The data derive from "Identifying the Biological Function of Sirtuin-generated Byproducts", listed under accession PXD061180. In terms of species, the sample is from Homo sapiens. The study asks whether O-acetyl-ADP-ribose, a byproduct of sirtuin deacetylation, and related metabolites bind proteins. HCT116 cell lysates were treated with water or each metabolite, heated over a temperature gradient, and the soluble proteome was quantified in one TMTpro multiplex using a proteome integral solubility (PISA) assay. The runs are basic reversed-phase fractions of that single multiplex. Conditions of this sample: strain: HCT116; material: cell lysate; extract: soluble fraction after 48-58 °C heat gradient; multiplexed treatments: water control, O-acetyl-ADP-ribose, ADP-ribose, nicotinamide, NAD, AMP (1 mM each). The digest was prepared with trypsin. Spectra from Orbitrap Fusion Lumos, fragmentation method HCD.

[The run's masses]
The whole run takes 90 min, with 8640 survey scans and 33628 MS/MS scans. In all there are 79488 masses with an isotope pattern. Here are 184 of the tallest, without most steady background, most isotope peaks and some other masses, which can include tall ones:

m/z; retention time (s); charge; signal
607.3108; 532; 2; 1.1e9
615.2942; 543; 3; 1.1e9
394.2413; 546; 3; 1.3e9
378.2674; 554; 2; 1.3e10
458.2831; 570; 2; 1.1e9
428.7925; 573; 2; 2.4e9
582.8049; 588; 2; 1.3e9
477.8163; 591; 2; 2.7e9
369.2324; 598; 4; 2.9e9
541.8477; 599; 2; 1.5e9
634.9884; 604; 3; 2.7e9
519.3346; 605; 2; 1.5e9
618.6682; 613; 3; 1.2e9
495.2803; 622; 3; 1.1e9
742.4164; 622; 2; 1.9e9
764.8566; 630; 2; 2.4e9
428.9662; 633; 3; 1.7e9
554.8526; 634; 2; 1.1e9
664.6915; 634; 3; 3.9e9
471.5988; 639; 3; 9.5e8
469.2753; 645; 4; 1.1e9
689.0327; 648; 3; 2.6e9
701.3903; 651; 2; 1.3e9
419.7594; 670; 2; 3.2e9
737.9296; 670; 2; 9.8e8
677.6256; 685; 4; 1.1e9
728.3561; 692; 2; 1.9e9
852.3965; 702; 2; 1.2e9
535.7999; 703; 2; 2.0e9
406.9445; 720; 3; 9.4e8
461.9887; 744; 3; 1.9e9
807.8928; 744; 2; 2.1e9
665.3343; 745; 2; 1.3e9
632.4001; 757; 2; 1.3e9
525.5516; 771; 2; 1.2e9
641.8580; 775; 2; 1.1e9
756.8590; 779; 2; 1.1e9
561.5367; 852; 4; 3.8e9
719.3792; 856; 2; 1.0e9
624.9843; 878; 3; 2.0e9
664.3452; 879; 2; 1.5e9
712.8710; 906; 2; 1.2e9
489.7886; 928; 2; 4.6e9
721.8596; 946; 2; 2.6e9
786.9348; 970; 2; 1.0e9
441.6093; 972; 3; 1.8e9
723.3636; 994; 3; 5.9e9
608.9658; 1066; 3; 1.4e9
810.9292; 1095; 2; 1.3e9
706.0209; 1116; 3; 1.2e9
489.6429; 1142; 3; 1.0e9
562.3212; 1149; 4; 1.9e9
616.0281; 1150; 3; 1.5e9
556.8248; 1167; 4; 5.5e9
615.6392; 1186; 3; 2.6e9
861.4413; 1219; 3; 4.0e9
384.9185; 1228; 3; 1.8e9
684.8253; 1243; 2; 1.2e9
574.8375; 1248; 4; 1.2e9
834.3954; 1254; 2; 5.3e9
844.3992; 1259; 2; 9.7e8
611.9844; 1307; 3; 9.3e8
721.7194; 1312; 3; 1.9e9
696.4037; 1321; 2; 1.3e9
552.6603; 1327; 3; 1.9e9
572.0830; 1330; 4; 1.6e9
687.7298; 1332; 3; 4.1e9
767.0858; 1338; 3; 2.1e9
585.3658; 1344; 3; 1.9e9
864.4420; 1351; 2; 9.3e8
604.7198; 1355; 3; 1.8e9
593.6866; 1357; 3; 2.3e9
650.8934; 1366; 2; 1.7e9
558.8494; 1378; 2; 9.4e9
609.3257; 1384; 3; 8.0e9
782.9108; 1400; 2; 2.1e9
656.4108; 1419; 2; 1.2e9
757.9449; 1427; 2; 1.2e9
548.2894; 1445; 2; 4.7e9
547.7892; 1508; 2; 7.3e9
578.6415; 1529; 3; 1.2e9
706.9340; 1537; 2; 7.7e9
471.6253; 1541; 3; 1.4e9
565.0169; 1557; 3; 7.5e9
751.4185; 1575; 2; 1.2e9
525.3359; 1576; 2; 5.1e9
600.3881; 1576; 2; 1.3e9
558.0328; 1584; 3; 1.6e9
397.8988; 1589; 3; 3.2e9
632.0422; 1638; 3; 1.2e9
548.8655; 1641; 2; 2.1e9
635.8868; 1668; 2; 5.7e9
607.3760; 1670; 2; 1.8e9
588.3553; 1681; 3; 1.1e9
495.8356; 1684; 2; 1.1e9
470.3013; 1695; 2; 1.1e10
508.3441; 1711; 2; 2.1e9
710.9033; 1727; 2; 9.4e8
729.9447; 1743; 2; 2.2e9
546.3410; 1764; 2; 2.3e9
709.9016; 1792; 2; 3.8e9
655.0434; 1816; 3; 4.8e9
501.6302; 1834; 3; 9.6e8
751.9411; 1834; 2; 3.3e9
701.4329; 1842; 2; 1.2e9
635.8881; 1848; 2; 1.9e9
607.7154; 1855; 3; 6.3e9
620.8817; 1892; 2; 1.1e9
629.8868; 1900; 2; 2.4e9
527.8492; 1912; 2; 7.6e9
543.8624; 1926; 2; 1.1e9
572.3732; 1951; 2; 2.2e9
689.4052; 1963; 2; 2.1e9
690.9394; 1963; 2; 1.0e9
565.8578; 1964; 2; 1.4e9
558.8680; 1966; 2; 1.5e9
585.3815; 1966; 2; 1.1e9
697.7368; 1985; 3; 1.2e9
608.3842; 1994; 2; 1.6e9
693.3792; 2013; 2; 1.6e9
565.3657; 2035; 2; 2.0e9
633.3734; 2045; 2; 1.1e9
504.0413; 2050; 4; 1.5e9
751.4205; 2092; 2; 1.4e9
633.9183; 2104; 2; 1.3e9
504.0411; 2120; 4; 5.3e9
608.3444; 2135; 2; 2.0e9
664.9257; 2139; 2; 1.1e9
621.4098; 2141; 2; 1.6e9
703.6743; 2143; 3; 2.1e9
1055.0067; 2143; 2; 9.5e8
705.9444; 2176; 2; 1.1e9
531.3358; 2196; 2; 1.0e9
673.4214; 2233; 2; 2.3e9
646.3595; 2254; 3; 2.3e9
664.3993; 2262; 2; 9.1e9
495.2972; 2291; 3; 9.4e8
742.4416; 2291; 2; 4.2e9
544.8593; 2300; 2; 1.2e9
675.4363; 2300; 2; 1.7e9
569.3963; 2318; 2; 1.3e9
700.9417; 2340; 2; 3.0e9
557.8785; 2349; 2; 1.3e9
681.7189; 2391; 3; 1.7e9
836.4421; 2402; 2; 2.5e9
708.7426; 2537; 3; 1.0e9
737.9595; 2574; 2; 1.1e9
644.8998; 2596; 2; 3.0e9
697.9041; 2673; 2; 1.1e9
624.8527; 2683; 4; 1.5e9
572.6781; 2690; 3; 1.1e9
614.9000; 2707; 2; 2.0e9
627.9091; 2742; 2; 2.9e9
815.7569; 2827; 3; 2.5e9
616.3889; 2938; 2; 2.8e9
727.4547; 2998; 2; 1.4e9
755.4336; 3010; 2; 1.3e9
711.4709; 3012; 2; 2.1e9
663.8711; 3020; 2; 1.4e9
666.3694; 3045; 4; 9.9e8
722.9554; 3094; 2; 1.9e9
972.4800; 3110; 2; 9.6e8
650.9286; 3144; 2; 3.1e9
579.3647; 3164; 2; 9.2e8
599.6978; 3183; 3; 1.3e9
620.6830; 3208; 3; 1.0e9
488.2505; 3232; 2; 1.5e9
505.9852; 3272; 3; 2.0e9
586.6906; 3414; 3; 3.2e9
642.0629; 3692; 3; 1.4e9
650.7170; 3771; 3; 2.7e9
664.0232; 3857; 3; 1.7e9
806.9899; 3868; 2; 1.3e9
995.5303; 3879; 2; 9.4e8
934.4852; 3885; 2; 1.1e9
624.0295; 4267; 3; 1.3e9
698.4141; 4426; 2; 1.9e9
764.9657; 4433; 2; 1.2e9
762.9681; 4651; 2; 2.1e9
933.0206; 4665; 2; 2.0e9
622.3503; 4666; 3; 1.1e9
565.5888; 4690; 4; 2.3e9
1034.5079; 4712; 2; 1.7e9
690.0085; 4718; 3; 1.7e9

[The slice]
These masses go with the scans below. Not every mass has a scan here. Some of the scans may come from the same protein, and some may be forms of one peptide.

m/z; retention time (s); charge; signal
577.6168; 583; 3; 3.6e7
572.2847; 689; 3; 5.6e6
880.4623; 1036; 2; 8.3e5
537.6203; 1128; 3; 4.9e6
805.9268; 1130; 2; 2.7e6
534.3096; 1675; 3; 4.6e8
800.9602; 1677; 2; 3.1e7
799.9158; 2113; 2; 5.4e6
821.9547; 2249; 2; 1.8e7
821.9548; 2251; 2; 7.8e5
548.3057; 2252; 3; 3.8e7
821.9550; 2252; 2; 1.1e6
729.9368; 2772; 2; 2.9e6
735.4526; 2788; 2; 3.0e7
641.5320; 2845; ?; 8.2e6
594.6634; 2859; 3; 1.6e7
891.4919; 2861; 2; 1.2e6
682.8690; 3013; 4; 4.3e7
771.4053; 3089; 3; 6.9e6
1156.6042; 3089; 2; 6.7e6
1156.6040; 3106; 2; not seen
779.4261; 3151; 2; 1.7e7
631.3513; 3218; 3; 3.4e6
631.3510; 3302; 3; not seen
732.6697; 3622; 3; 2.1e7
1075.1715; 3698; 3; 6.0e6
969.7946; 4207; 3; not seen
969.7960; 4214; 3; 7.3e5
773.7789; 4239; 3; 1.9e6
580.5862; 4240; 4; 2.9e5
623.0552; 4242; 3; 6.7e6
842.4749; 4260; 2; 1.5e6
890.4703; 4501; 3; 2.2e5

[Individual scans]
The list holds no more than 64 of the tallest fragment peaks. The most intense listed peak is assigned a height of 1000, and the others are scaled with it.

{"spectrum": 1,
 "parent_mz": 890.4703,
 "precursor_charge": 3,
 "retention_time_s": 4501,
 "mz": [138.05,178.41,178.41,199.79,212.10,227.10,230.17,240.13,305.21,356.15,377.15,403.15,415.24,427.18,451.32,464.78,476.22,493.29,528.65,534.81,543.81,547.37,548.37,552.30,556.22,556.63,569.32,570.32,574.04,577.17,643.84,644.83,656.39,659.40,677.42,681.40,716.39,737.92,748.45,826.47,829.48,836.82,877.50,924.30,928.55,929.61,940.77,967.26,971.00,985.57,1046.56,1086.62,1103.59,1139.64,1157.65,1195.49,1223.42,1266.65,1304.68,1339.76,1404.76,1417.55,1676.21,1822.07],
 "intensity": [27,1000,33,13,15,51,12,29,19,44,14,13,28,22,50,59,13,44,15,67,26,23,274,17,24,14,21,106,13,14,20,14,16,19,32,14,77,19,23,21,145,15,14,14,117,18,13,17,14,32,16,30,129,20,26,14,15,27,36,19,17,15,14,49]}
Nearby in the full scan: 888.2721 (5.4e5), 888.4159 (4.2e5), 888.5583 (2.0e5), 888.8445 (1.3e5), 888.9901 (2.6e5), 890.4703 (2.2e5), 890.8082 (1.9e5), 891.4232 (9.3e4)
Fragment ions: 451.32 y1; 548.37 y2; 677.42 y3; 748.45 y4; 877.50 y5; 1103.59 y7; 552.30 y7 2+; 1266.65 y8; 569.32 b2; 716.39 b3; 829.48 b4; 928.55 b5; 985.57 b6; 1086.62 b7; 1157.65 b8; 1304.68 b9; 659.40 y3-H2O; 1139.64 b8-H2O; 1339.76 b10-CH4SO; 356.15 int(PEE); 377.15 int(GTAM(ox)); 427.18 int(PEEA); 556.22 int(PEEAE); 305.21 cleaved tag
Top hit: (tmtpro)-TYFIVGTAM(ox)VYPEEAEPK(tmtpro), probability 99%
Protein: DNA damage-binding protein 1 (DDB1, Q16531)

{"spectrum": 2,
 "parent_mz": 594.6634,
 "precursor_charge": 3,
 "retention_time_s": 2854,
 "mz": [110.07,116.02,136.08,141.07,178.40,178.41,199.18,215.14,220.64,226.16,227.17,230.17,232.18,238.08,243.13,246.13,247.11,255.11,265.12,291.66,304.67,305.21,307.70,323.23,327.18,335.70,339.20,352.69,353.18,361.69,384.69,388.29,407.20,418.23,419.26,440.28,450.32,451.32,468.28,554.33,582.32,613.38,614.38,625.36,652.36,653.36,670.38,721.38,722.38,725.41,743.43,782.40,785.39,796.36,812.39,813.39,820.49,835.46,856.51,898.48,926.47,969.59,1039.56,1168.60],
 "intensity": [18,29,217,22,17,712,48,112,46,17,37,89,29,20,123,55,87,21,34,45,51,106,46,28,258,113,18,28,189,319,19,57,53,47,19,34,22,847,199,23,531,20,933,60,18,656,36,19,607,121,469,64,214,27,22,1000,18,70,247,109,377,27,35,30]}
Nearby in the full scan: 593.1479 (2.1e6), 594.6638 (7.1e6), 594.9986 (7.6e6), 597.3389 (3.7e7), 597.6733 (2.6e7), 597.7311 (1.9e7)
Fragment ions: 451.32 y1; 226.16 y1 2+; 614.38 y2; 307.70 y2 2+; 743.43 y3; 856.51 y4; 969.59 y5; 468.28 b1; 582.32 b2; 653.36 b3; 813.39 b4; 926.47 b5; 1039.56 b6; 1168.60 b7; 725.41 y3-H2O; 796.36 b4-NH3; 440.28 a1; 554.33 a2; 625.36 a3; 785.39 a4; 898.48 a5; 199.18 int(IL-CO); 215.14 int(LE-CO); 227.17 int(IL); 243.13 int(LE); 136.08 immonium Y; 305.21 cleaved tag
Top hit: (tmtpro)-YNAC(cam)ILEYK(tmtpro), probability 99%
Protein: DNA damage-binding protein 1 (DDB1, Q16531)

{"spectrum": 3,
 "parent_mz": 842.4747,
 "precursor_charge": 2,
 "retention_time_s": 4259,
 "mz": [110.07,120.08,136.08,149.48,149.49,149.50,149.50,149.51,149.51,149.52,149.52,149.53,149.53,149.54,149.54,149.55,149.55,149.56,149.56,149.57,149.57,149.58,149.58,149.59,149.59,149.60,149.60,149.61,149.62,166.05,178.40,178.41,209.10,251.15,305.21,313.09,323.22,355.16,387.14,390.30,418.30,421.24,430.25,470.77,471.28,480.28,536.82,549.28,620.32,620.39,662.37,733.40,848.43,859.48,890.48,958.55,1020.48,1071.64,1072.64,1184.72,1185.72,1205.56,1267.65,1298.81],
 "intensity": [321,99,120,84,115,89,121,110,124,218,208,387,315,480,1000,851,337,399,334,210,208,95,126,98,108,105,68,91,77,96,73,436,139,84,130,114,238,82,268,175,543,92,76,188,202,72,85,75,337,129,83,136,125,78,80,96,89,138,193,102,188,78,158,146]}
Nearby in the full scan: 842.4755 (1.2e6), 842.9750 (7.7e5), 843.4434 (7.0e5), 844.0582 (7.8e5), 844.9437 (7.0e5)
Fragment ions: 387.14 y3; 418.30 b1; 859.48 b5; 958.55 b6; 1071.64 b7; 1184.72 b8; 390.30 a1; 110.07 immonium H; 305.21 cleaved tag
Top hit: (tmtpro)-IPEQSVLLLHAC(cam), probability 65%
Protein: Aspartate aminotransferase, mitochondrial (GOT2, P00505), if the peptide is right

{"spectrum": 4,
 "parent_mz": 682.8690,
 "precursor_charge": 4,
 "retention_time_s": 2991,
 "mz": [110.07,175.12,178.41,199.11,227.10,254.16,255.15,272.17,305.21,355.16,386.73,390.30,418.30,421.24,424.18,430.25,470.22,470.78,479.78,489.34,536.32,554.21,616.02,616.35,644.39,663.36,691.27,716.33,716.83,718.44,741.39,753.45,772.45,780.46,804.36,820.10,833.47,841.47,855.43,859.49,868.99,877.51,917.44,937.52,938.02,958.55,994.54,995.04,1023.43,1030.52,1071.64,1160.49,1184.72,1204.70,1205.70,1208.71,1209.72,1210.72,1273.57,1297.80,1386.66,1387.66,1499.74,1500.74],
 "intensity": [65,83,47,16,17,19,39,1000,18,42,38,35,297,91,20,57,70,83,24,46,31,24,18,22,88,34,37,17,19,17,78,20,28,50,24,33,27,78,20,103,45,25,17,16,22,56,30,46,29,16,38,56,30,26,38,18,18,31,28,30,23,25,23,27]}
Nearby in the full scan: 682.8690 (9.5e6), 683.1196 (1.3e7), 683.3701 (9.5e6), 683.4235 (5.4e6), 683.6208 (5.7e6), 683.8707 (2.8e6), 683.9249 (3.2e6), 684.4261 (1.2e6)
Fragment ions: 175.12 y1; 272.17 y2; 741.39 y7; 855.43 y8; 716.33 y13 2+; 418.30 b1; 644.39 b3; 772.45 b4; 859.49 b5; 958.55 b6; 1071.64 b7; 1184.72 b8; 1297.80 b9; 753.45 b11 2+; 833.47 b12 2+; 868.99 b13 2+; 937.52 b14 2+; 994.54 b15 2+; 663.36 b15 3+; 254.16 y2-H2O; 255.15 y2-NH3; 841.47 b5-H2O; 390.30 a1; 199.11 int(PT); 227.10 int(PE); 355.16 int(PEQ); 470.22 int(PTGVD); 110.07 immonium H; 305.21 cleaved tag; 716.83 y13 2+ M+1; 938.02 b14 2+ M+1; 995.04 b15 2+ M+1
Top hit: (tmtpro)-IPEQSVLLLHAC(cam)AHNPTGVDPR, probability 99%
Protein: Aspartate aminotransferase, mitochondrial (GOT2, P00505)

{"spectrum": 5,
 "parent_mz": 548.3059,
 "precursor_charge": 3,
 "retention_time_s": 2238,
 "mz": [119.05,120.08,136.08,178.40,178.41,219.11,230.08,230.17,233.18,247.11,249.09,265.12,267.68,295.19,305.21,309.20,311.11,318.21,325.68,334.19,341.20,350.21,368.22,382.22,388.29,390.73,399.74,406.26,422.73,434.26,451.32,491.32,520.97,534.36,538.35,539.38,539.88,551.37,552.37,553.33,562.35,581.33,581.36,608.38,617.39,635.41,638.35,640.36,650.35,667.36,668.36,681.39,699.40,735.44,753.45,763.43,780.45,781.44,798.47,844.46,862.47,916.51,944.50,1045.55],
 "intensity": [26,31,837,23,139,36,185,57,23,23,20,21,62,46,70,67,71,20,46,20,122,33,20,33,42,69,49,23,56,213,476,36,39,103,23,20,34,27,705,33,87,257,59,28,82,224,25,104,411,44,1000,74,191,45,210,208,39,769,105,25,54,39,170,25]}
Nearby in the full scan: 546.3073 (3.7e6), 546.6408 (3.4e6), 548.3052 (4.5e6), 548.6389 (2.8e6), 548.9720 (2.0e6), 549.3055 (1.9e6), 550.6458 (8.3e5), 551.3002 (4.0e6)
Fragment ions: 451.32 y1; 552.37 y2; 699.40 y3; 350.21 y3 2+; 862.47 y4; 434.26 b1; 581.33 b2; 668.36 b3; 781.44 b4; 944.50 b5; 534.36 y2-H2O; 267.68 y2-H2O 2+; 635.41 y3-CH4SO; 681.39 y3-H2O; 318.21 y3-CH4SO 2+; 341.20 y3-H2O 2+; 798.47 y4-CH4SO; 844.46 y4-H2O; 422.73 y4-H2O 2+; 1045.55 y6-NH3; 650.35 b3-H2O; 763.43 b4-H2O; 406.26 a1; 553.33 a2; 640.36 a3; 753.45 a4; 916.51 a5; 249.09 int(M(ox)T); 311.11 int(YM(ox)); 120.08 immonium F; 136.08 immonium Y; 305.21 cleaved tag
Top hit: (tmtpro)-EFSIYM(ox)TK(tmtpro), probability 99%
Protein: Aspartate aminotransferase, mitochondrial (GOT2, P00505)

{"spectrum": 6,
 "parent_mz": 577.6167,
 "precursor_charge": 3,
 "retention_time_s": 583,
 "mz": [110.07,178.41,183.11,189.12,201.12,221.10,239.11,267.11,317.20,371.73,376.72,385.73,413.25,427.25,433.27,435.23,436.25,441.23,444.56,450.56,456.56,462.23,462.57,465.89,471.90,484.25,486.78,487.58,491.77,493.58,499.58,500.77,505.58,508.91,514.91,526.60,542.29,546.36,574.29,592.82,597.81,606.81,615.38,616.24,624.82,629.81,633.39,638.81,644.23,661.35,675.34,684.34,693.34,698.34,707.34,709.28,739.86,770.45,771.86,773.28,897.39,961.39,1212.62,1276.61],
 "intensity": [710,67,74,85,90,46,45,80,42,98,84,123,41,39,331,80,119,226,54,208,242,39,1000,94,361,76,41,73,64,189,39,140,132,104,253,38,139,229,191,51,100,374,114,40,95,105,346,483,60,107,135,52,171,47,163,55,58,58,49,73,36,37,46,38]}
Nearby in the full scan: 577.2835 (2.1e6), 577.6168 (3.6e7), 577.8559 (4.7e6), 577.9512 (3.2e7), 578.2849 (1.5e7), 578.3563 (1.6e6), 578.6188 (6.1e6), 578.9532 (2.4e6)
Fragment ions: 189.12 y2; 961.39 y8; 433.27 b1; 546.36 b2; 633.39 b3; 770.45 b4; 385.73 b4 2+; 436.25 b5 2+; 500.77 b6 2+; 574.29 b7 2+; 1276.61 b8; 638.81 b8 2+; 707.34 b9 2+; 771.86 b10 2+; 897.39 y8-CH4SO; 615.38 b3-H2O; 376.72 b4-H2O 2+; 427.25 b5-H2O 2+; 491.77 b6-H2O 2+; 1212.62 b8-CH4SO; 629.81 b8-H2O 2+; 698.34 b9-H2O 2+; 110.07 immonium H
Top hit: (tmtpro)-QISHTEM(ox)EHEVA, probability 99%
Protein: DNA damage-binding protein 1 (DDB1, Q16531)

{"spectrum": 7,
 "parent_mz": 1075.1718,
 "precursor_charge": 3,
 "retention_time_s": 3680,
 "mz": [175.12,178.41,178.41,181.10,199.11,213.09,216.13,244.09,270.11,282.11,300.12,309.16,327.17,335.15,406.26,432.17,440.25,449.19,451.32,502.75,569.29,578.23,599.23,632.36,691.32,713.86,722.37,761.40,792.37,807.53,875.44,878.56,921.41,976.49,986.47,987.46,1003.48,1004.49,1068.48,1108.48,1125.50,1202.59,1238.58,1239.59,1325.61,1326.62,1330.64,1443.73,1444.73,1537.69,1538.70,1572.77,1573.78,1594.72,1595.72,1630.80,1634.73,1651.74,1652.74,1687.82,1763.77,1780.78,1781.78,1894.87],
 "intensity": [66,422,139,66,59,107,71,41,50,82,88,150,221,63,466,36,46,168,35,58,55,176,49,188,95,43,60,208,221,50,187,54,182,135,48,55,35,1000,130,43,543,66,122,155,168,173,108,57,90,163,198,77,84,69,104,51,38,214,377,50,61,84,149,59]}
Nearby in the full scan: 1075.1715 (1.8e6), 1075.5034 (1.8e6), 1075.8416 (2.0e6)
Fragment ions: 175.12 y1; 335.15 y2; 449.19 y3; 578.23 y4; 691.32 y5; 792.37 y6; 921.41 y7; 1068.48 y8; 1125.50 y9; 1238.58 y10; 1325.61 y11; 1537.69 y13; 1594.72 y14; 1651.74 y15; 1780.78 y16; 406.26 b1; 632.36 b3; 761.40 b4; 875.44 b5; 1004.49 b6; 1202.59 b8; 1330.64 b9; 1443.73 b10; 1572.77 b11; 432.17 y3-NH3; 986.47 b6-H2O; 987.46 b6-NH3; 976.49 a6; 181.10 int(PT-H2O); 199.11 int(PT); 213.09 int(PD); 244.09 int(EN); 270.11 int(GPD); 282.11 int(PDS-H2O); 300.12 int(PDS); 309.16 int(PTQ-H2O); 327.17 int(PTQ); 440.25 int(PTQL); 569.29 int(PTQLE); 599.23 int(PEENE); 1239.59 y10 M+1; 1326.62 y11 M+1; 1444.73 b10 M+1; 1538.70 y13 M+1; 1573.78 b11 M+1; 1595.72 y14 M+1; 1652.74 y15 M+1; 1781.78 y16 M+1
Top hit: (tmtpro)-TPEENEPTQLEGGPDSLGFETLENC(cam)R, probability 99%
Protein: N-acetylglucosamine-1-phosphotransferase subunit gamma (GNPTG, Q9UJJ9)

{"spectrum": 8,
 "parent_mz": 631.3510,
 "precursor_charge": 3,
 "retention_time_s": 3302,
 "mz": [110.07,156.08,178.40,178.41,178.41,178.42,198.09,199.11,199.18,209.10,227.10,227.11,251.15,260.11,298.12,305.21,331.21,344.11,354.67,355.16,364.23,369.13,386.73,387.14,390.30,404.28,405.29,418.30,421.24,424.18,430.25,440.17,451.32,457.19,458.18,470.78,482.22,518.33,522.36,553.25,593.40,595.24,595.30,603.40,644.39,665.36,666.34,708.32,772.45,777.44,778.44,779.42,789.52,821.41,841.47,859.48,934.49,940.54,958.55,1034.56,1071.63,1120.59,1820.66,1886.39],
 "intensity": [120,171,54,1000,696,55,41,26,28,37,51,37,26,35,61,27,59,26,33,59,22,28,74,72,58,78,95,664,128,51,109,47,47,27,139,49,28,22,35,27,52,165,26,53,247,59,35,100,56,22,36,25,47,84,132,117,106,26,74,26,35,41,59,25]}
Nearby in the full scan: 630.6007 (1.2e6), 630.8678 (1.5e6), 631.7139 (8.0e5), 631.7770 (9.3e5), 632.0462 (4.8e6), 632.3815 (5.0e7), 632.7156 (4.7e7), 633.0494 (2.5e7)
Relative to scan 4, the neutral mass is about 836.42 Da lighter. Recurring here: scan 4's b1, b3, b4, b5, b6 and b7. Shifted by that mass, divided by the ion's charge: scan 4's y13 2+ to 298.12 (y5 2+ here).
Fragment ions: 156.08 y1; 227.11 y2; 387.14 y3; 458.18 y4; 595.24 y5; 298.12 y5 2+; 708.32 y6; 354.67 y6 2+; 821.41 y7; 934.49 y8; 1120.59 y10; 418.30 b1; 644.39 b3; 772.45 b4; 859.48 b5; 958.55 b6; 1071.63 b7; 209.10 y2-H2O; 369.13 y3-H2O; 440.17 y4-H2O; 841.47 b5-H2O; 940.54 b6-H2O; 390.30 a1; 199.11 int(PE-CO); 227.10 int(PE); 251.15 int(LH); 355.16 int(PEQ); 364.23 int(LLH); 482.22 int(LHAC(cam)); 110.07 immonium H; 305.21 cleaved tag
Top hit: (tmtpro)-IPEQSVLLLHAC(cam)AH, probability 99%
Protein: Aspartate aminotransferase, mitochondrial (GOT2, P00505)

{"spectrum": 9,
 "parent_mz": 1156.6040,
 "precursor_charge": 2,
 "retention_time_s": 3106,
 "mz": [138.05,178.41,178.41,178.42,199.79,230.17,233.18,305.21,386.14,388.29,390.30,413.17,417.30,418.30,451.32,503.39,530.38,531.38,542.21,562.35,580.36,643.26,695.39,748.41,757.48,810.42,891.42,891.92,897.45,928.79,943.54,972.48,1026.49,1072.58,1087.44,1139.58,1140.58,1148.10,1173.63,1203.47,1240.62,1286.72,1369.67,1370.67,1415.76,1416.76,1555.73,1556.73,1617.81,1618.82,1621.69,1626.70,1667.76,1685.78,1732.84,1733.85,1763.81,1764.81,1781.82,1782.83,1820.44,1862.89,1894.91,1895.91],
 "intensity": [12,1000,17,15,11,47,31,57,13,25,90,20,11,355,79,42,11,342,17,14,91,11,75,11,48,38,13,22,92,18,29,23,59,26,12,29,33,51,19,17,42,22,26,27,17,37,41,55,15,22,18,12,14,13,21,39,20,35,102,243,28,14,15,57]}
Fragment ions: 451.32 y1; 580.36 y2; 695.39 y3; 810.42 y4; 897.45 y5; 1026.49 y6; 1139.58 y7; 1240.62 y8; 1369.67 y9; 1555.73 y11; 1781.82 y13; 891.42 y13 2+; 1894.91 y14; 418.30 b1; 531.38 b2; 757.48 b4; 943.54 b6; 1072.58 b7; 1173.63 b8; 1286.72 b9; 1415.76 b10; 1617.81 b12; 1732.84 b13; 562.35 y2-H2O; 1763.81 y13-H2O; 1764.81 y13-NH3; 390.30 a1; 503.39 a2; 1148.10 precursor-NH3 2+; 413.17 int(PEGE); 542.21 int(PEGEE); 643.26 int(PEGEET); 305.21 cleaved tag; 891.92 y13 2+ M+1; 1140.58 y7 M+1; 1370.67 y9 M+1; 1556.73 y11 M+1; 1618.82 b12 M+1; 1733.85 b13 M+1
Top hit: (tmtpro)-LLPEGEETLESDDEK(tmtpro), probability 99%
Protein: UPF0690 protein C1orf52 (C1orf52, Q8N6N3)

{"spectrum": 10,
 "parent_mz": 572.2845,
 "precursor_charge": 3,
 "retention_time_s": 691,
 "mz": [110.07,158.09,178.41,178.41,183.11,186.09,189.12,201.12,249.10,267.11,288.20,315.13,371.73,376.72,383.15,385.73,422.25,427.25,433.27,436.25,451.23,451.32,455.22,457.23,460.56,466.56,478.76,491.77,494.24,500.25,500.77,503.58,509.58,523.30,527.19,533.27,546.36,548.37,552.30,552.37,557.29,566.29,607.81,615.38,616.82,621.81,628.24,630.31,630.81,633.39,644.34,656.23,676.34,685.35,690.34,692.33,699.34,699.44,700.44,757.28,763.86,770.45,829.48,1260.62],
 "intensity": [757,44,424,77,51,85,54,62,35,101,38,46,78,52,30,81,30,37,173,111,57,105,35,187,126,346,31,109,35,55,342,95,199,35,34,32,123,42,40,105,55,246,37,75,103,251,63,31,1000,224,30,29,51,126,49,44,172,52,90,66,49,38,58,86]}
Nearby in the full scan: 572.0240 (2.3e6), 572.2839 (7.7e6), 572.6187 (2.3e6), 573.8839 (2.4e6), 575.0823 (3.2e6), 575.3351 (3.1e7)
Compared with scan 6, this peptide measures about 16.00 Da lighter. The peaks in common include scan 6's b1, b2, b3, b4, b4 2+, b5 2+, b6 2+ and y2. Shifted by that mass, divided by the ion's charge: that scan's b7 2+ to 566.29, b8 to 1260.62, b8 2+ to 630.81, b9 2+ to 699.34, b10 2+ to 763.86.
Fragment ions: 189.12 y2; 455.22 y4; 433.27 b1; 546.36 b2; 633.39 b3; 770.45 b4; 385.73 b4 2+; 436.25 b5 2+; 500.77 b6 2+; 566.29 b7 2+; 1260.62 b8; 630.81 b8 2+; 699.34 b9 2+; 763.86 b10 2+; 615.38 b3-H2O; 376.72 b4-H2O 2+; 427.25 b5-H2O 2+; 491.77 b6-H2O 2+; 557.29 b7-H2O 2+; 621.81 b8-H2O 2+; 690.34 b9-H2O 2+; 183.11 int(IS-H2O); 201.12 int(IS); 249.10 int(EH-H2O); 267.11 int(EH); 527.19 int(EMEH); 110.07 immonium H
Top hit: (tmtpro)-QISHTEMEHEVA, probability 99%
Protein: DNA damage-binding protein 1 (DDB1, Q16531)

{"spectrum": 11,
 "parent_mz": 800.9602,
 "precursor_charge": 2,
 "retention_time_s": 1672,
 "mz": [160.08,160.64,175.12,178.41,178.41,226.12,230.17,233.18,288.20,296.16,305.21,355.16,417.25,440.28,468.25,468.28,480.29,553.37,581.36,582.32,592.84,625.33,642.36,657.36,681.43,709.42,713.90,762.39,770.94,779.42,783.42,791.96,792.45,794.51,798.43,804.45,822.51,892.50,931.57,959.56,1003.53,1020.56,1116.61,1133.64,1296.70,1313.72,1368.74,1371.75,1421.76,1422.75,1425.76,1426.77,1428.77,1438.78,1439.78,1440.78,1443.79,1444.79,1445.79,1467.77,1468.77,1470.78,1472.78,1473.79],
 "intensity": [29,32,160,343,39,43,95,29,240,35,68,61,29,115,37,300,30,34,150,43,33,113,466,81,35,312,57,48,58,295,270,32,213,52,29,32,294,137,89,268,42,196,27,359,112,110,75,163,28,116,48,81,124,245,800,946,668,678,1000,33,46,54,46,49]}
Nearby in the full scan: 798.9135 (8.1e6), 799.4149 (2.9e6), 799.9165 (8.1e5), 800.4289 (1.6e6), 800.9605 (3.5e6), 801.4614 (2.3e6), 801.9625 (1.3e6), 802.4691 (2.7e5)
Fragment ions: 175.12 y1; 288.20 y2; 417.25 y3; 642.36 y5; 779.42 y6; 892.50 y7; 1020.56 y8; 1133.64 y9; 468.28 b1; 581.36 b2; 709.42 b3; 822.51 b4; 959.56 b5; 480.29 b5 2+; 592.84 b7 2+; 1313.72 b8; 657.36 b8 2+; 713.90 b9 2+; 625.33 y5-NH3; 762.39 y6-NH3; 1003.53 y8-NH3; 1116.61 y9-NH3; 440.28 a1; 553.37 a2; 681.43 a3; 794.51 a4; 931.57 a5; 791.96 precursor-H2O 2+; 792.45 precursor-NH3 2+; 226.12 int(PQ); 355.16 int(PQE); 468.25 int(PQEL); 305.21 cleaved tag
Top hit: (tmtpro)-YLQIHPQELR, probability 99%
Protein: DNA damage-binding protein 1 (DDB1, Q16531)

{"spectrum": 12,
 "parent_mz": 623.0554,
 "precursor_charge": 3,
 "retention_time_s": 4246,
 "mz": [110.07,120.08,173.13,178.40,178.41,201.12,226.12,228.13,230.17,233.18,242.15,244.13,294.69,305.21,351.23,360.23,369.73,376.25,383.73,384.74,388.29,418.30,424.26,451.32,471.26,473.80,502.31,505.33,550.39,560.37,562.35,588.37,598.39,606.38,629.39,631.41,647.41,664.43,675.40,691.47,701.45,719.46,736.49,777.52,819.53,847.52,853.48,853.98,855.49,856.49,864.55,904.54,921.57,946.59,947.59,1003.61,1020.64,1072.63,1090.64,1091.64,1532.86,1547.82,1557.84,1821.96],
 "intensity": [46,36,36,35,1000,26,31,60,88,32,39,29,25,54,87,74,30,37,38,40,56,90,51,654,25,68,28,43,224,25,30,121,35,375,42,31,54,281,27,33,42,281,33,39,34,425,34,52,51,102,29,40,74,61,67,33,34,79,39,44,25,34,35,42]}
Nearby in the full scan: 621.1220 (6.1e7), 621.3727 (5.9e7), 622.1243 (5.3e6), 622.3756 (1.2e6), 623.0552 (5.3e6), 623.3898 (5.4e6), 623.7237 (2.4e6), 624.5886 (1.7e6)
Fragment ions: 451.32 y1; 550.39 y2; 664.43 y3; 777.52 y4; 864.55 y5; 921.57 y6; 1020.64 y7; 418.30 b1; 505.33 b2; 606.38 b3; 719.46 b4; 847.52 b5; 946.59 b6; 1003.61 b7; 1090.64 b8; 647.41 y3-NH3; 424.26 y5-NH3 2+; 904.54 y6-NH3; 502.31 y7-NH3 2+; 588.37 b3-H2O; 701.45 b4-H2O; 1072.63 b8-H2O; 691.47 a4; 819.53 a5; 173.13 int(SL-CO); 201.12 int(SL); 226.12 int(VGS-H2O); 228.13 int(QV); 242.15 int(LQ); 244.13 int(VGS); 305.21 cleaved tag; 947.59 b6 M+1; 1091.64 b8 M+1
Top hit: (tmtpro)-LSTLQVGSLNVK(tmtpro), probability 99%
Protein: Hydroxyacylglutathione hydrolase, mitochondrial (HAGH, Q16775)

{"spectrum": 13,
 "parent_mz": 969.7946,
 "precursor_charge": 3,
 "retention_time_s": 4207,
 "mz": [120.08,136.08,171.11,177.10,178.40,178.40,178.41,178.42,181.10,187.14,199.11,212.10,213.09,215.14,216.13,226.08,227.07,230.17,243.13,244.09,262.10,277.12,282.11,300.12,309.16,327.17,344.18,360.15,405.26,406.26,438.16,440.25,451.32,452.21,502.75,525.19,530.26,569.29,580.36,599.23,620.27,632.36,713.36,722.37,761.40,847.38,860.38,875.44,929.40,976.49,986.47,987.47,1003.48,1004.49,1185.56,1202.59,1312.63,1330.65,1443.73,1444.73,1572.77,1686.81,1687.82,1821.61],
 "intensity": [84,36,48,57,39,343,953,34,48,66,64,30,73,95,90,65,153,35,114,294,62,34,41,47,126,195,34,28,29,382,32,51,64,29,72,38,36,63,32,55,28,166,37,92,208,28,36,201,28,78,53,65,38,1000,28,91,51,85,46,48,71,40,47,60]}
Against scan 7, this peptide measures about 316.13 Da lighter. Recurring here: that scan's b3, b4, b5, b6, b8, b9, b10 and b11. Moved by the same mass: that scan's y4 to 262.10 (y2 here).
Fragment ions: 262.10 y2; 406.26 b1; 632.36 b3; 761.40 b4; 875.44 b5; 1004.49 b6; 1202.59 b8; 1330.65 b9; 1443.73 b10; 1572.77 b11; 1686.81 b13; 244.09 y2-H2O; 986.47 b6-H2O; 987.47 b6-NH3; 1185.56 b8-NH3; 1312.63 b9-H2O; 976.49 a6; 171.11 int(LG); 181.10 int(PT-H2O); 187.14 int(TL-CO); 199.11 int(PT); 212.10 int(GGP); 213.09 int(PD); 215.14 int(TL); 243.13 int(LE); 277.12 int(FE); 282.11 int(PDS-H2O); 300.12 int(PDS); 309.16 int(PTQ-H2O); 327.17 int(PTQ); 344.18 int(ETL); 440.25 int(PTQL); 569.29 int(PTQLE); 599.23 int(PEENE); 120.08 immonium F; 1444.73 b10 M+1; 1687.82 b13 M+1
Top hit: (tmtpro)-TPEENEPTQLEGGPDSLGFETLEN, probability 90%
Protein: N-acetylglucosamine-1-phosphotransferase subunit gamma (GNPTG, Q9UJJ9)

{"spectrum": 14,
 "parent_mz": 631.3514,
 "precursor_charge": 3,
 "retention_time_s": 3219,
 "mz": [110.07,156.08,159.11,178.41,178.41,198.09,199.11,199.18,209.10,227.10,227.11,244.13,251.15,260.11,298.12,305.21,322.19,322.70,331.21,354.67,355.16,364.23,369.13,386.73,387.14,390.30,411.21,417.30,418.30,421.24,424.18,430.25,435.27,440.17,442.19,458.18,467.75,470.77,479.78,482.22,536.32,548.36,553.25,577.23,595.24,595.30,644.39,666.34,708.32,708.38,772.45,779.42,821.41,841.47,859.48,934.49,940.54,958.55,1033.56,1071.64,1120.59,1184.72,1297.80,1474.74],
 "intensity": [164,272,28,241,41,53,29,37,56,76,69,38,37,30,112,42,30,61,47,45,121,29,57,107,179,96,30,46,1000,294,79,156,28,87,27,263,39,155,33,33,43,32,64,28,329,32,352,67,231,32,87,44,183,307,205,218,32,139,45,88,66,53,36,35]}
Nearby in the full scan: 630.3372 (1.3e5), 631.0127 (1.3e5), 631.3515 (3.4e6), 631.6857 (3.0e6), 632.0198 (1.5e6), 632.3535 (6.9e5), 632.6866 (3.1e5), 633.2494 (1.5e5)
The same precursor as scan 8. Recurring here: scan 8's y4, y5, y5 2+, y6, y6 2+, y7, y8 and y10.
Fragment ions: 156.08 y1; 227.11 y2; 387.14 y3; 458.18 y4; 595.24 y5; 298.12 y5 2+; 708.32 y6; 354.67 y6 2+; 821.41 y7; 411.21 y7 2+; 934.49 y8; 467.75 y8 2+; 1033.56 y9; 1120.59 y10; 1474.74 y13; 418.30 b1; 644.39 b3; 772.45 b4; 859.48 b5; 958.55 b6; 1071.64 b7; 1184.72 b8; 1297.80 b9; 209.10 y2-H2O; 369.13 y3-H2O; 440.17 y4-H2O; 841.47 b5-H2O; 940.54 b6-H2O; 390.30 a1; 199.11 int(PE-CO); 227.10 int(PE); 251.15 int(LH); 322.19 int(LHA); 355.16 int(PEQ); 364.23 int(LLH); 435.27 int(LLHA); 442.19 int(PEQS); 482.22 int(LHAC(cam)); 110.07 immonium H; 305.21 cleaved tag
Top hit: (tmtpro)-IPEQSVLLLHAC(cam)AH, probability 99%
Protein: Aspartate aminotransferase, mitochondrial (GOT2, P00505)

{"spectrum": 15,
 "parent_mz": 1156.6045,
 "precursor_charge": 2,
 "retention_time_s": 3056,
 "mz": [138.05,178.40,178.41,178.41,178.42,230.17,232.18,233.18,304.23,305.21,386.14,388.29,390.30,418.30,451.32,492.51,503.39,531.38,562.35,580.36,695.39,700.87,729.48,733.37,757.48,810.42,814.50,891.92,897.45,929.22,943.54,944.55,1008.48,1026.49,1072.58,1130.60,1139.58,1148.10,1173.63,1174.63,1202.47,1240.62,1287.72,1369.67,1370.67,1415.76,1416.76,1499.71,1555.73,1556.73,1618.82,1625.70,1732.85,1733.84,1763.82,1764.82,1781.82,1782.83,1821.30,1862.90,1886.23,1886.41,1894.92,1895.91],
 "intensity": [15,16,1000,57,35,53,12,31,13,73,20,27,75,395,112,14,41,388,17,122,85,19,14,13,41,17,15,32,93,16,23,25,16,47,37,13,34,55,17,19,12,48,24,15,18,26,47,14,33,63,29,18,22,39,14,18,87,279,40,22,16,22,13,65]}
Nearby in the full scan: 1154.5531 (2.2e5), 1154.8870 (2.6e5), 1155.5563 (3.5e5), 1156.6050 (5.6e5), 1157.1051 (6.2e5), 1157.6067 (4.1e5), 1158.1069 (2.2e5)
Same precursor as scan 9. Recurring here: that scan's y5, y6, y7, y8, y9, y11, y13 and y14.
Fragment ions: 451.32 y1; 580.36 y2; 695.39 y3; 810.42 y4; 897.45 y5; 1026.49 y6; 1139.58 y7; 1240.62 y8; 1369.67 y9; 1555.73 y11; 1781.82 y13; 1894.92 y14; 418.30 b1; 531.38 b2; 757.48 b4; 814.50 b5; 943.54 b6; 1072.58 b7; 1173.63 b8; 1415.76 b10; 1732.85 b13; 562.35 y2-H2O; 1008.48 y6-H2O; 1763.82 y13-H2O; 390.30 a1; 503.39 a2; 729.48 a4; 305.21 cleaved tag; 944.55 b6 M+1; 1174.63 b8 M+1; 1370.67 y9 M+1; 1764.82 y13-H2O M+1
Top hit: (tmtpro)-LLPEGEETLESDDEK(tmtpro), probability 99%
Protein: UPF0690 protein C1orf52 (C1orf52, Q8N6N3)

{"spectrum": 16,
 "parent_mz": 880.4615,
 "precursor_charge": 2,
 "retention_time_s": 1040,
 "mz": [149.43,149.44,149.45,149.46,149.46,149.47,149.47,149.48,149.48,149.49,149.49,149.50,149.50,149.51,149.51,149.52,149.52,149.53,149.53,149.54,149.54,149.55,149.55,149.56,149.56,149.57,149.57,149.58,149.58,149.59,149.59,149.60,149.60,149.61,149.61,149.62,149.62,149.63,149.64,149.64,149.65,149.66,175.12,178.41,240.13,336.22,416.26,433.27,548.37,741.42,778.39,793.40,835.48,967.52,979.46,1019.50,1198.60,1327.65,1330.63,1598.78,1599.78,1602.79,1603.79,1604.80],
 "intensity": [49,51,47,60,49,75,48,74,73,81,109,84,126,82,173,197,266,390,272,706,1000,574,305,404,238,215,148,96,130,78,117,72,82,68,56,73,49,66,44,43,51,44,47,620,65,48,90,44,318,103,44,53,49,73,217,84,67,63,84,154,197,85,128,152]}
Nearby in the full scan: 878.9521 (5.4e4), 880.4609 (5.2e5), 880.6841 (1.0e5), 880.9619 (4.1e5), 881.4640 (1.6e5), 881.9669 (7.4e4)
Fragment ions: 175.12 y1; 416.26 y4; 741.42 y7; 967.52 y9; 1198.60 y12; 1327.65 y13; 433.27 b1; 793.40 b5; 1019.50 b7
Top hit: (tmtpro)-QEGSSPEPVEGLAR, probability 90%
Protein: Bcl-2-binding component 3, isoforms 1/2 (BBC3, Q9BXH1)

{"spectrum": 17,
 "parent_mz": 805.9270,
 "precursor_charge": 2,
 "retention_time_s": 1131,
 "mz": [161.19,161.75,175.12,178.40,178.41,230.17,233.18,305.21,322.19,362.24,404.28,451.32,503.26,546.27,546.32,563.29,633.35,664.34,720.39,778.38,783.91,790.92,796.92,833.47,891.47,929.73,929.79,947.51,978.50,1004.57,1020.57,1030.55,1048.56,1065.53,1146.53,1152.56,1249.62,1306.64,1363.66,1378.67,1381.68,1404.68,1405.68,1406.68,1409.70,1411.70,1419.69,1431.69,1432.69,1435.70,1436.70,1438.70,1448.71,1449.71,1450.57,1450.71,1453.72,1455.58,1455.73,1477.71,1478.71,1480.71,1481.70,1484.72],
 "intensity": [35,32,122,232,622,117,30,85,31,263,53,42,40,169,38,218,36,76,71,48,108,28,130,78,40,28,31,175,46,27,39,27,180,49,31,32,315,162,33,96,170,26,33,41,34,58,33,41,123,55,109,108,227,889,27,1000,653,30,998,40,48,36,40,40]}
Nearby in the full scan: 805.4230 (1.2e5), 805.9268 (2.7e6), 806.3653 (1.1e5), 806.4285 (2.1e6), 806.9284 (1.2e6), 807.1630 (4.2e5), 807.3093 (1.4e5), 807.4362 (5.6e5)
Fragment ions: 175.12 y1; 322.19 y2; 563.29 y5; 664.34 y6; 778.38 y7; 891.47 y8; 978.50 y9; 1065.53 y10; 1152.56 y11; 1249.62 y12; 362.24 b1; 546.32 b3; 633.35 b4; 720.39 b5; 833.47 b6; 947.51 b7; 1048.56 b8; 546.27 y5-NH3; 1030.55 b8-H2O; 1020.57 a8; 796.92 precursor-H2O 2+; 305.21 cleaved tag
Top hit: (tmtpro)-GPSSSLNTPGSFR, probability 99%
Protein: Nuclear distribution protein nudE homolog 1 (NDE1, Q9NXR1)

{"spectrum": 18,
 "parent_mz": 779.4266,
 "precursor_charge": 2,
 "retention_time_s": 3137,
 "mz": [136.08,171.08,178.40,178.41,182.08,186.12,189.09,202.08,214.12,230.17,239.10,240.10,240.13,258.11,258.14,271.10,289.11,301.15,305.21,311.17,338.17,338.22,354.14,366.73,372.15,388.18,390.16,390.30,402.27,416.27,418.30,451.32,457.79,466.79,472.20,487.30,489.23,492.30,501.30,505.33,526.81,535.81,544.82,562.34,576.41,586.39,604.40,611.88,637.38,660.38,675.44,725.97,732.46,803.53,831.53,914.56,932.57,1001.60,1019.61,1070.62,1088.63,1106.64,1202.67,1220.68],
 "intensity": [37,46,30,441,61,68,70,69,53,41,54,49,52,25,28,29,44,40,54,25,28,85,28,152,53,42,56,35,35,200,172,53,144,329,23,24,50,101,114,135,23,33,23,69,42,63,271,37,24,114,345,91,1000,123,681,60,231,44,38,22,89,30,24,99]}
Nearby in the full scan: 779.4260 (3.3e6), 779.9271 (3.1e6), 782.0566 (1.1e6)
Fragment ions: 182.08 y1; 239.10 y2; 338.17 y3; 418.30 b1; 505.33 b2; 604.40 b3; 675.44 b4; 732.46 b5; 831.53 b6; 932.57 b7; 1019.61 b8; 1106.64 b9; 1220.68 b10; 586.39 b3-H2O; 914.56 b7-H2O; 1001.60 b8-H2O; 1088.63 b9-H2O; 1202.67 b10-H2O; 390.30 a1; 576.41 a3; 803.53 a6; 171.08 int(TS-H2O); 186.12 int(NV-CO); 189.09 int(TS); 202.08 int(SN); 214.12 int(NV); 240.13 int(SVA-H2O); 258.14 int(SVA); 271.10 int(SSN-H2O); 289.11 int(SSN); 301.15 int(SNV); 388.18 int(SSNV); 390.16 int(TSSN); 136.08 immonium Y; 305.21 cleaved tag
Top hit: (tmtpro)-ISVAGVTSSNVGY, probability 99%
Protein: Aspartate aminotransferase, mitochondrial (GOT2, P00505)

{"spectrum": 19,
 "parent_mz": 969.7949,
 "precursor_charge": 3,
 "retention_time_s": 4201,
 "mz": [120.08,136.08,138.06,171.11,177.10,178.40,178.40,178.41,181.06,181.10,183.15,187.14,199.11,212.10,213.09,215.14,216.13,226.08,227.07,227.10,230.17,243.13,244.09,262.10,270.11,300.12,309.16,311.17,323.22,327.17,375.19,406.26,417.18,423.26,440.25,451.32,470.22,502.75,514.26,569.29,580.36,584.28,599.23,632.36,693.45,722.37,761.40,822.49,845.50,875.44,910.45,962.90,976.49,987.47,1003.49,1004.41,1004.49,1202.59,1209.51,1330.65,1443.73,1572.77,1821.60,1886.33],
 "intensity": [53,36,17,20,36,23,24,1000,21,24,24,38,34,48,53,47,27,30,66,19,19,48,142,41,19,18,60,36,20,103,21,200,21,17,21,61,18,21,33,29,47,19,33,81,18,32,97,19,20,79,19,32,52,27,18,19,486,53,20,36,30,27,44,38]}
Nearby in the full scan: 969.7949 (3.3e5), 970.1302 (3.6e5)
The same precursor as scan 13 and at about the same time. The peaks in common include that scan's b4, b5, b6, b8, b9, b10, b11 and y2.
Fragment ions: 262.10 y2; 375.19 y3; 406.26 b1; 632.36 b3; 761.40 b4; 875.44 b5; 1004.49 b6; 1202.59 b8; 1330.65 b9; 1443.73 b10; 1572.77 b11; 244.09 y2-H2O; 987.47 b6-NH3; 976.49 a6; 212.10 int(GGP); 270.11 int(GPD); 300.12 int(PDS); 309.16 int(PTQ-H2O); 327.17 int(PTQ); 440.25 int(PTQL); 470.22 int(PDSLG); 569.29 int(PTQLE); 599.23 int(PEENE); 120.08 immonium F
Top hit: (tmtpro)-TPEENEPTQLEGGPDSLGFETLEN, probability 90%
Protein: N-acetylglucosamine-1-phosphotransferase subunit gamma (GNPTG, Q9UJJ9)

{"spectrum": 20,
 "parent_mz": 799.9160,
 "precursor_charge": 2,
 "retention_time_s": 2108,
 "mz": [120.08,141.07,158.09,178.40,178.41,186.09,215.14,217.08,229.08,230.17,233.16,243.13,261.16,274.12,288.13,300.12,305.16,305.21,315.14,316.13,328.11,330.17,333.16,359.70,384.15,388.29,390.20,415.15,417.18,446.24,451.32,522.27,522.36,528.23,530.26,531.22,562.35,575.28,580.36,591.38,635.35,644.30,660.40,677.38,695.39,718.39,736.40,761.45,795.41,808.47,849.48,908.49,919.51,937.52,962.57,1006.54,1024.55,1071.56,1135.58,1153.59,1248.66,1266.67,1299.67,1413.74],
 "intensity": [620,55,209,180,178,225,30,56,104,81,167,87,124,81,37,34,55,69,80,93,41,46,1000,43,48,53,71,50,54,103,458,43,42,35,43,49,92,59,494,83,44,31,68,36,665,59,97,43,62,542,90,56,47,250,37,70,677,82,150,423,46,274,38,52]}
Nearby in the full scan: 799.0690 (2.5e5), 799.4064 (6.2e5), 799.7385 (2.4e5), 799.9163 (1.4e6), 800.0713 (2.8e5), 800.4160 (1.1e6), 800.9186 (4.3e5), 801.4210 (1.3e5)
Fragment ions: 451.32 y1; 580.36 y2; 695.39 y3; 808.47 y4; 937.52 y5; 1024.55 y6; 1153.59 y7; 1266.67 y8; 1413.74 y9; 186.09 b2; 333.16 b3; 446.24 b4; 575.28 b5; 562.35 y2-H2O; 677.38 y3-H2O; 919.51 y5-H2O; 1006.54 y6-H2O; 1135.58 y7-H2O; 1248.66 y8-H2O; 315.14 b3-H2O; 316.13 b3-NH3; 644.30 b6-H2O; 158.09 a2; 305.16 a3; 215.14 int(LE-CO); 217.08 int(ES); 233.16 int(FL-CO); 243.13 int(LE); 261.16 int(FL); 330.17 int(LES); 390.20 int(FLE); 120.08 immonium F; 305.21 cleaved tag
Top hit: NAFLESELDEK(tmtpro), probability 99%
Protein: Nuclear distribution protein nudE homolog 1 (NDE1, Q9NXR1) (or a close relative)

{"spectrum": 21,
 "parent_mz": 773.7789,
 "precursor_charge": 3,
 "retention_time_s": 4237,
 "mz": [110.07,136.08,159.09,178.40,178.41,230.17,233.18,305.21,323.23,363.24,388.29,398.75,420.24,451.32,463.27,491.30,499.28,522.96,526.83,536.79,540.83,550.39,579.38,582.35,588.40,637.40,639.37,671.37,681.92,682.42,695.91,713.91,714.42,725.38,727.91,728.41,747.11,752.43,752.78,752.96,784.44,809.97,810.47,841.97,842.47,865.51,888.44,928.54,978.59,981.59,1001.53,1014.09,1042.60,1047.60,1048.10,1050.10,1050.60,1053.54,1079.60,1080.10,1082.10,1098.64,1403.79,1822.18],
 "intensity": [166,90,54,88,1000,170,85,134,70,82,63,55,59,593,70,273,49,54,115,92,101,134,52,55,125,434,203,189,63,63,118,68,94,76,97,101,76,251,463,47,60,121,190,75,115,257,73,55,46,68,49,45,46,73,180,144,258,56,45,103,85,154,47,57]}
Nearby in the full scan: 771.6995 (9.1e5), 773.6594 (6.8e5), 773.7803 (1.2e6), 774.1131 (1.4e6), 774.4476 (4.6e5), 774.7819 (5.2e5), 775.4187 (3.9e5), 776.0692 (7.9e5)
Fragment ions: 451.32 y1; 637.40 y2; 752.43 y3; 865.51 y4; 978.59 y5; 981.59 b3; 491.30 b3 2+; 540.83 b4 2+; 671.37 b6 2+; 727.91 b7 2+; 841.97 b9 2+; 159.09 immonium W; 305.21 cleaved tag; 728.41 b7 2+ M+1; 842.47 b9 2+ M+1
Top hit: (tmtpro)-K(tmtpro)EDVM(ox)NILDWK(tmtpro), probability 99%
Protein: Iron-responsive element-binding protein 2 (IREB2, P48200)

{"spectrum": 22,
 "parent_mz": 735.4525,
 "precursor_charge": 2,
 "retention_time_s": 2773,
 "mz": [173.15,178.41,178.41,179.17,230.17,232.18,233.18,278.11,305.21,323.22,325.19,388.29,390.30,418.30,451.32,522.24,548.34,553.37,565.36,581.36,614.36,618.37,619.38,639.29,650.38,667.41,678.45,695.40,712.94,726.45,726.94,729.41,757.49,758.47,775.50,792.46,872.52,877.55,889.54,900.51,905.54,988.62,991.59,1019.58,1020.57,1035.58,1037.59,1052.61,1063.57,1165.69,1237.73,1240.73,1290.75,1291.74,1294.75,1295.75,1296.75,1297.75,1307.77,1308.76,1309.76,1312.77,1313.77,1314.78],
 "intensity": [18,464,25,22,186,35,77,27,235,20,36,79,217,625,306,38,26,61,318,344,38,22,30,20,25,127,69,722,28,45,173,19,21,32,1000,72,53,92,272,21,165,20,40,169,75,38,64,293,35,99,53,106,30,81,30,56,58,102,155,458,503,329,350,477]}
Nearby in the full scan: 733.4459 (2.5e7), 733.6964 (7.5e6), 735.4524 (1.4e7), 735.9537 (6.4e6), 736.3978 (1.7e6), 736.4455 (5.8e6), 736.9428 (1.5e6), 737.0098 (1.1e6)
Fragment ions: 451.32 y1; 565.36 y2; 678.45 y3; 775.50 y4; 889.54 y5; 1052.61 y6; 418.30 b1; 581.36 b2; 695.40 b3; 792.46 b4; 905.54 b5; 1019.58 b6; 548.34 y2-NH3; 757.49 y4-H2O; 758.47 y4-NH3; 872.52 y5-NH3; 1035.58 y6-NH3; 390.30 a1; 553.37 a2; 667.41 a3; 877.55 a5; 991.59 a6; 726.45 precursor-H2O 2+; 726.94 precursor-NH3 2+; 278.11 int(YN); 325.19 int(NPL); 305.21 cleaved tag
Top hit: (tmtpro)-LYNPLNK(tmtpro), probability 99%
Protein: UPF0690 protein C1orf52 (C1orf52, Q8N6N3)

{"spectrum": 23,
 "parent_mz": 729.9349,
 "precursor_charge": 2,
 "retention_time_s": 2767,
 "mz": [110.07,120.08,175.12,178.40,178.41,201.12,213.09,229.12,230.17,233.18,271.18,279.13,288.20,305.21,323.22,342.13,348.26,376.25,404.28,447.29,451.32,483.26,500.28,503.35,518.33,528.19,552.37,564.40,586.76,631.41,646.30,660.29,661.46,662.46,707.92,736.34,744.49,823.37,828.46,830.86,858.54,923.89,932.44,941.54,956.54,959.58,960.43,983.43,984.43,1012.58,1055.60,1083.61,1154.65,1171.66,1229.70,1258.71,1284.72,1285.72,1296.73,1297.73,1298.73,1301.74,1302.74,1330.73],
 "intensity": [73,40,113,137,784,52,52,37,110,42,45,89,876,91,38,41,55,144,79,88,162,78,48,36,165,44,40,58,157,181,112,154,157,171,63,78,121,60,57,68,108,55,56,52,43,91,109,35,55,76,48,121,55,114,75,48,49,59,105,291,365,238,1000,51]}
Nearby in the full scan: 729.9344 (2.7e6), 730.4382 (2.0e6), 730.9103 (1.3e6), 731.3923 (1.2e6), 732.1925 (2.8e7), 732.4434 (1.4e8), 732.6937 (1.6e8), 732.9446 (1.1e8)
Fragment ions: 175.12 y1; 288.20 y2; 500.28 y4; 828.46 y7; 941.54 y8; 1012.58 y9; 1083.61 y10; 376.25 b1; 447.29 b2; 518.33 b3; 631.41 b4; 744.49 b5; 858.54 b6; 959.58 b7; 1171.66 b9; 271.18 y2-NH3; 483.26 y4-NH3; 348.26 a1; 305.21 cleaved tag
Top hit: (tmtpro)-AAAILNTPDLR, probability 99%
Protein: Aspartate aminotransferase, mitochondrial (GOT2, P00505)

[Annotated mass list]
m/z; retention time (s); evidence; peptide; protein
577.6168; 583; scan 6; (tmtpro)-QISHTEM(ox)EHEVA; DDB1
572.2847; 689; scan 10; (tmtpro)-QISHTEMEHEVA; DDB1
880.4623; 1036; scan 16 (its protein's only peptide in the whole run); (tmtpro)-QEGSSPEPVEGLAR; BBC3 (rests on one peptide)
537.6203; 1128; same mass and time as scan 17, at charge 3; (tmtpro)-GPSSSLNTPGSFR; NDE1
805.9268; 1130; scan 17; (tmtpro)-GPSSSLNTPGSFR; NDE1
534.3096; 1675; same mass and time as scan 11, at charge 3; (tmtpro)-YLQIHPQELR; DDB1
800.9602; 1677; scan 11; (tmtpro)-YLQIHPQELR; DDB1
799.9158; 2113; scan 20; NAFLESELDEK(tmtpro); NDE1 (or a close relative)
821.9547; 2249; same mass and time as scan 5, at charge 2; (tmtpro)-EFSIYM(ox)TK(tmtpro); GOT2
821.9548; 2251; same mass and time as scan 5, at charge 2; (tmtpro)-EFSIYM(ox)TK(tmtpro); GOT2
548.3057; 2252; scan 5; (tmtpro)-EFSIYM(ox)TK(tmtpro); GOT2
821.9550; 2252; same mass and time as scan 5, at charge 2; (tmtpro)-EFSIYM(ox)TK(tmtpro); GOT2
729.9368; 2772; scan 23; (tmtpro)-AAAILNTPDLR; GOT2
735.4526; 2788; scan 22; (tmtpro)-LYNPLNK(tmtpro); C1orf52
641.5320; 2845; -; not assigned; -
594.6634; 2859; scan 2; (tmtpro)-YNAC(cam)ILEYK(tmtpro); DDB1
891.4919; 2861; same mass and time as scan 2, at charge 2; (tmtpro)-YNAC(cam)ILEYK(tmtpro); DDB1
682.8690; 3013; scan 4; (tmtpro)-IPEQSVLLLHAC(cam)AHNPTGVDPR; GOT2
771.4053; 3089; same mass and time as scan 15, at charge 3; (tmtpro)-LLPEGEETLESDDEK(tmtpro); C1orf52
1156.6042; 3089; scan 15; (tmtpro)-LLPEGEETLESDDEK(tmtpro); C1orf52
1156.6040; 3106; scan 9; (tmtpro)-LLPEGEETLESDDEK(tmtpro); C1orf52
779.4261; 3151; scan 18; (tmtpro)-ISVAGVTSSNVGY; GOT2
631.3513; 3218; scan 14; (tmtpro)-IPEQSVLLLHAC(cam)AH; GOT2
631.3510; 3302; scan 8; (tmtpro)-IPEQSVLLLHAC(cam)AH; GOT2
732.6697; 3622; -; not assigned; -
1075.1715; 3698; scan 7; (tmtpro)-TPEENEPTQLEGGPDSLGFETLENC(cam)R; GNPTG
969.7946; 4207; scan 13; (tmtpro)-TPEENEPTQLEGGPDSLGFETLEN; GNPTG
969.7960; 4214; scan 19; (tmtpro)-TPEENEPTQLEGGPDSLGFETLEN; GNPTG
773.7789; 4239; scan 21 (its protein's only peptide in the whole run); (tmtpro)-K(tmtpro)EDVM(ox)NILDWK(tmtpro); IREB2 (rests on one peptide)
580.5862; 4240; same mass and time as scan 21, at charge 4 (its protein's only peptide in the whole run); (tmtpro)-K(tmtpro)EDVM(ox)NILDWK(tmtpro); IREB2 (rests on one peptide)
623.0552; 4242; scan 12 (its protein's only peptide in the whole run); (tmtpro)-LSTLQVGSLNVK(tmtpro); HAGH (rests on one peptide)
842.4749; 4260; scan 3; (tmtpro)-IPEQSVLLLHAC(cam) (uncertain); GOT2, if the peptide is right
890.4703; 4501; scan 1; (tmtpro)-TYFIVGTAM(ox)VYPEEAEPK(tmtpro); DDB1

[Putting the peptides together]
- Scans 1, 2, 6, 10 and 11: 4 peptides of DNA damage-binding protein 1 (DDB1, Q16531). These scans cover residues 84-92, 518-539 and 827-844 of its 1140 residues.
- Scans 4, 5, 8, 14, 18 and 23: 5 peptides of Aspartate aminotransferase, mitochondrial (GOT2, P00505). These scans cover residues 201-222, 327-337, 397-404 and 408-420 of its 430 residues. Scan 3 may belong here too.
- Scans 7, 13 and 19: 2 peptides of N-acetylglucosamine-1-phosphotransferase subunit gamma (GNPTG, Q9UJJ9). These scans cover residues 221-246 of its 305 residues.
- Scans 9, 15 and 22: 2 peptides of UPF0690 protein C1orf52 (C1orf52, Q8N6N3). These scans cover residues 72-78 and 148-162 of its 182 residues.
- Scans 17 and 20: 2 peptides of Nuclear distribution protein nudE homolog 1 (NDE1, Q9NXR1). These scans cover residues 149-159 and 221-233 of its 335 residues. 1 of the peptides could also come from a close relative.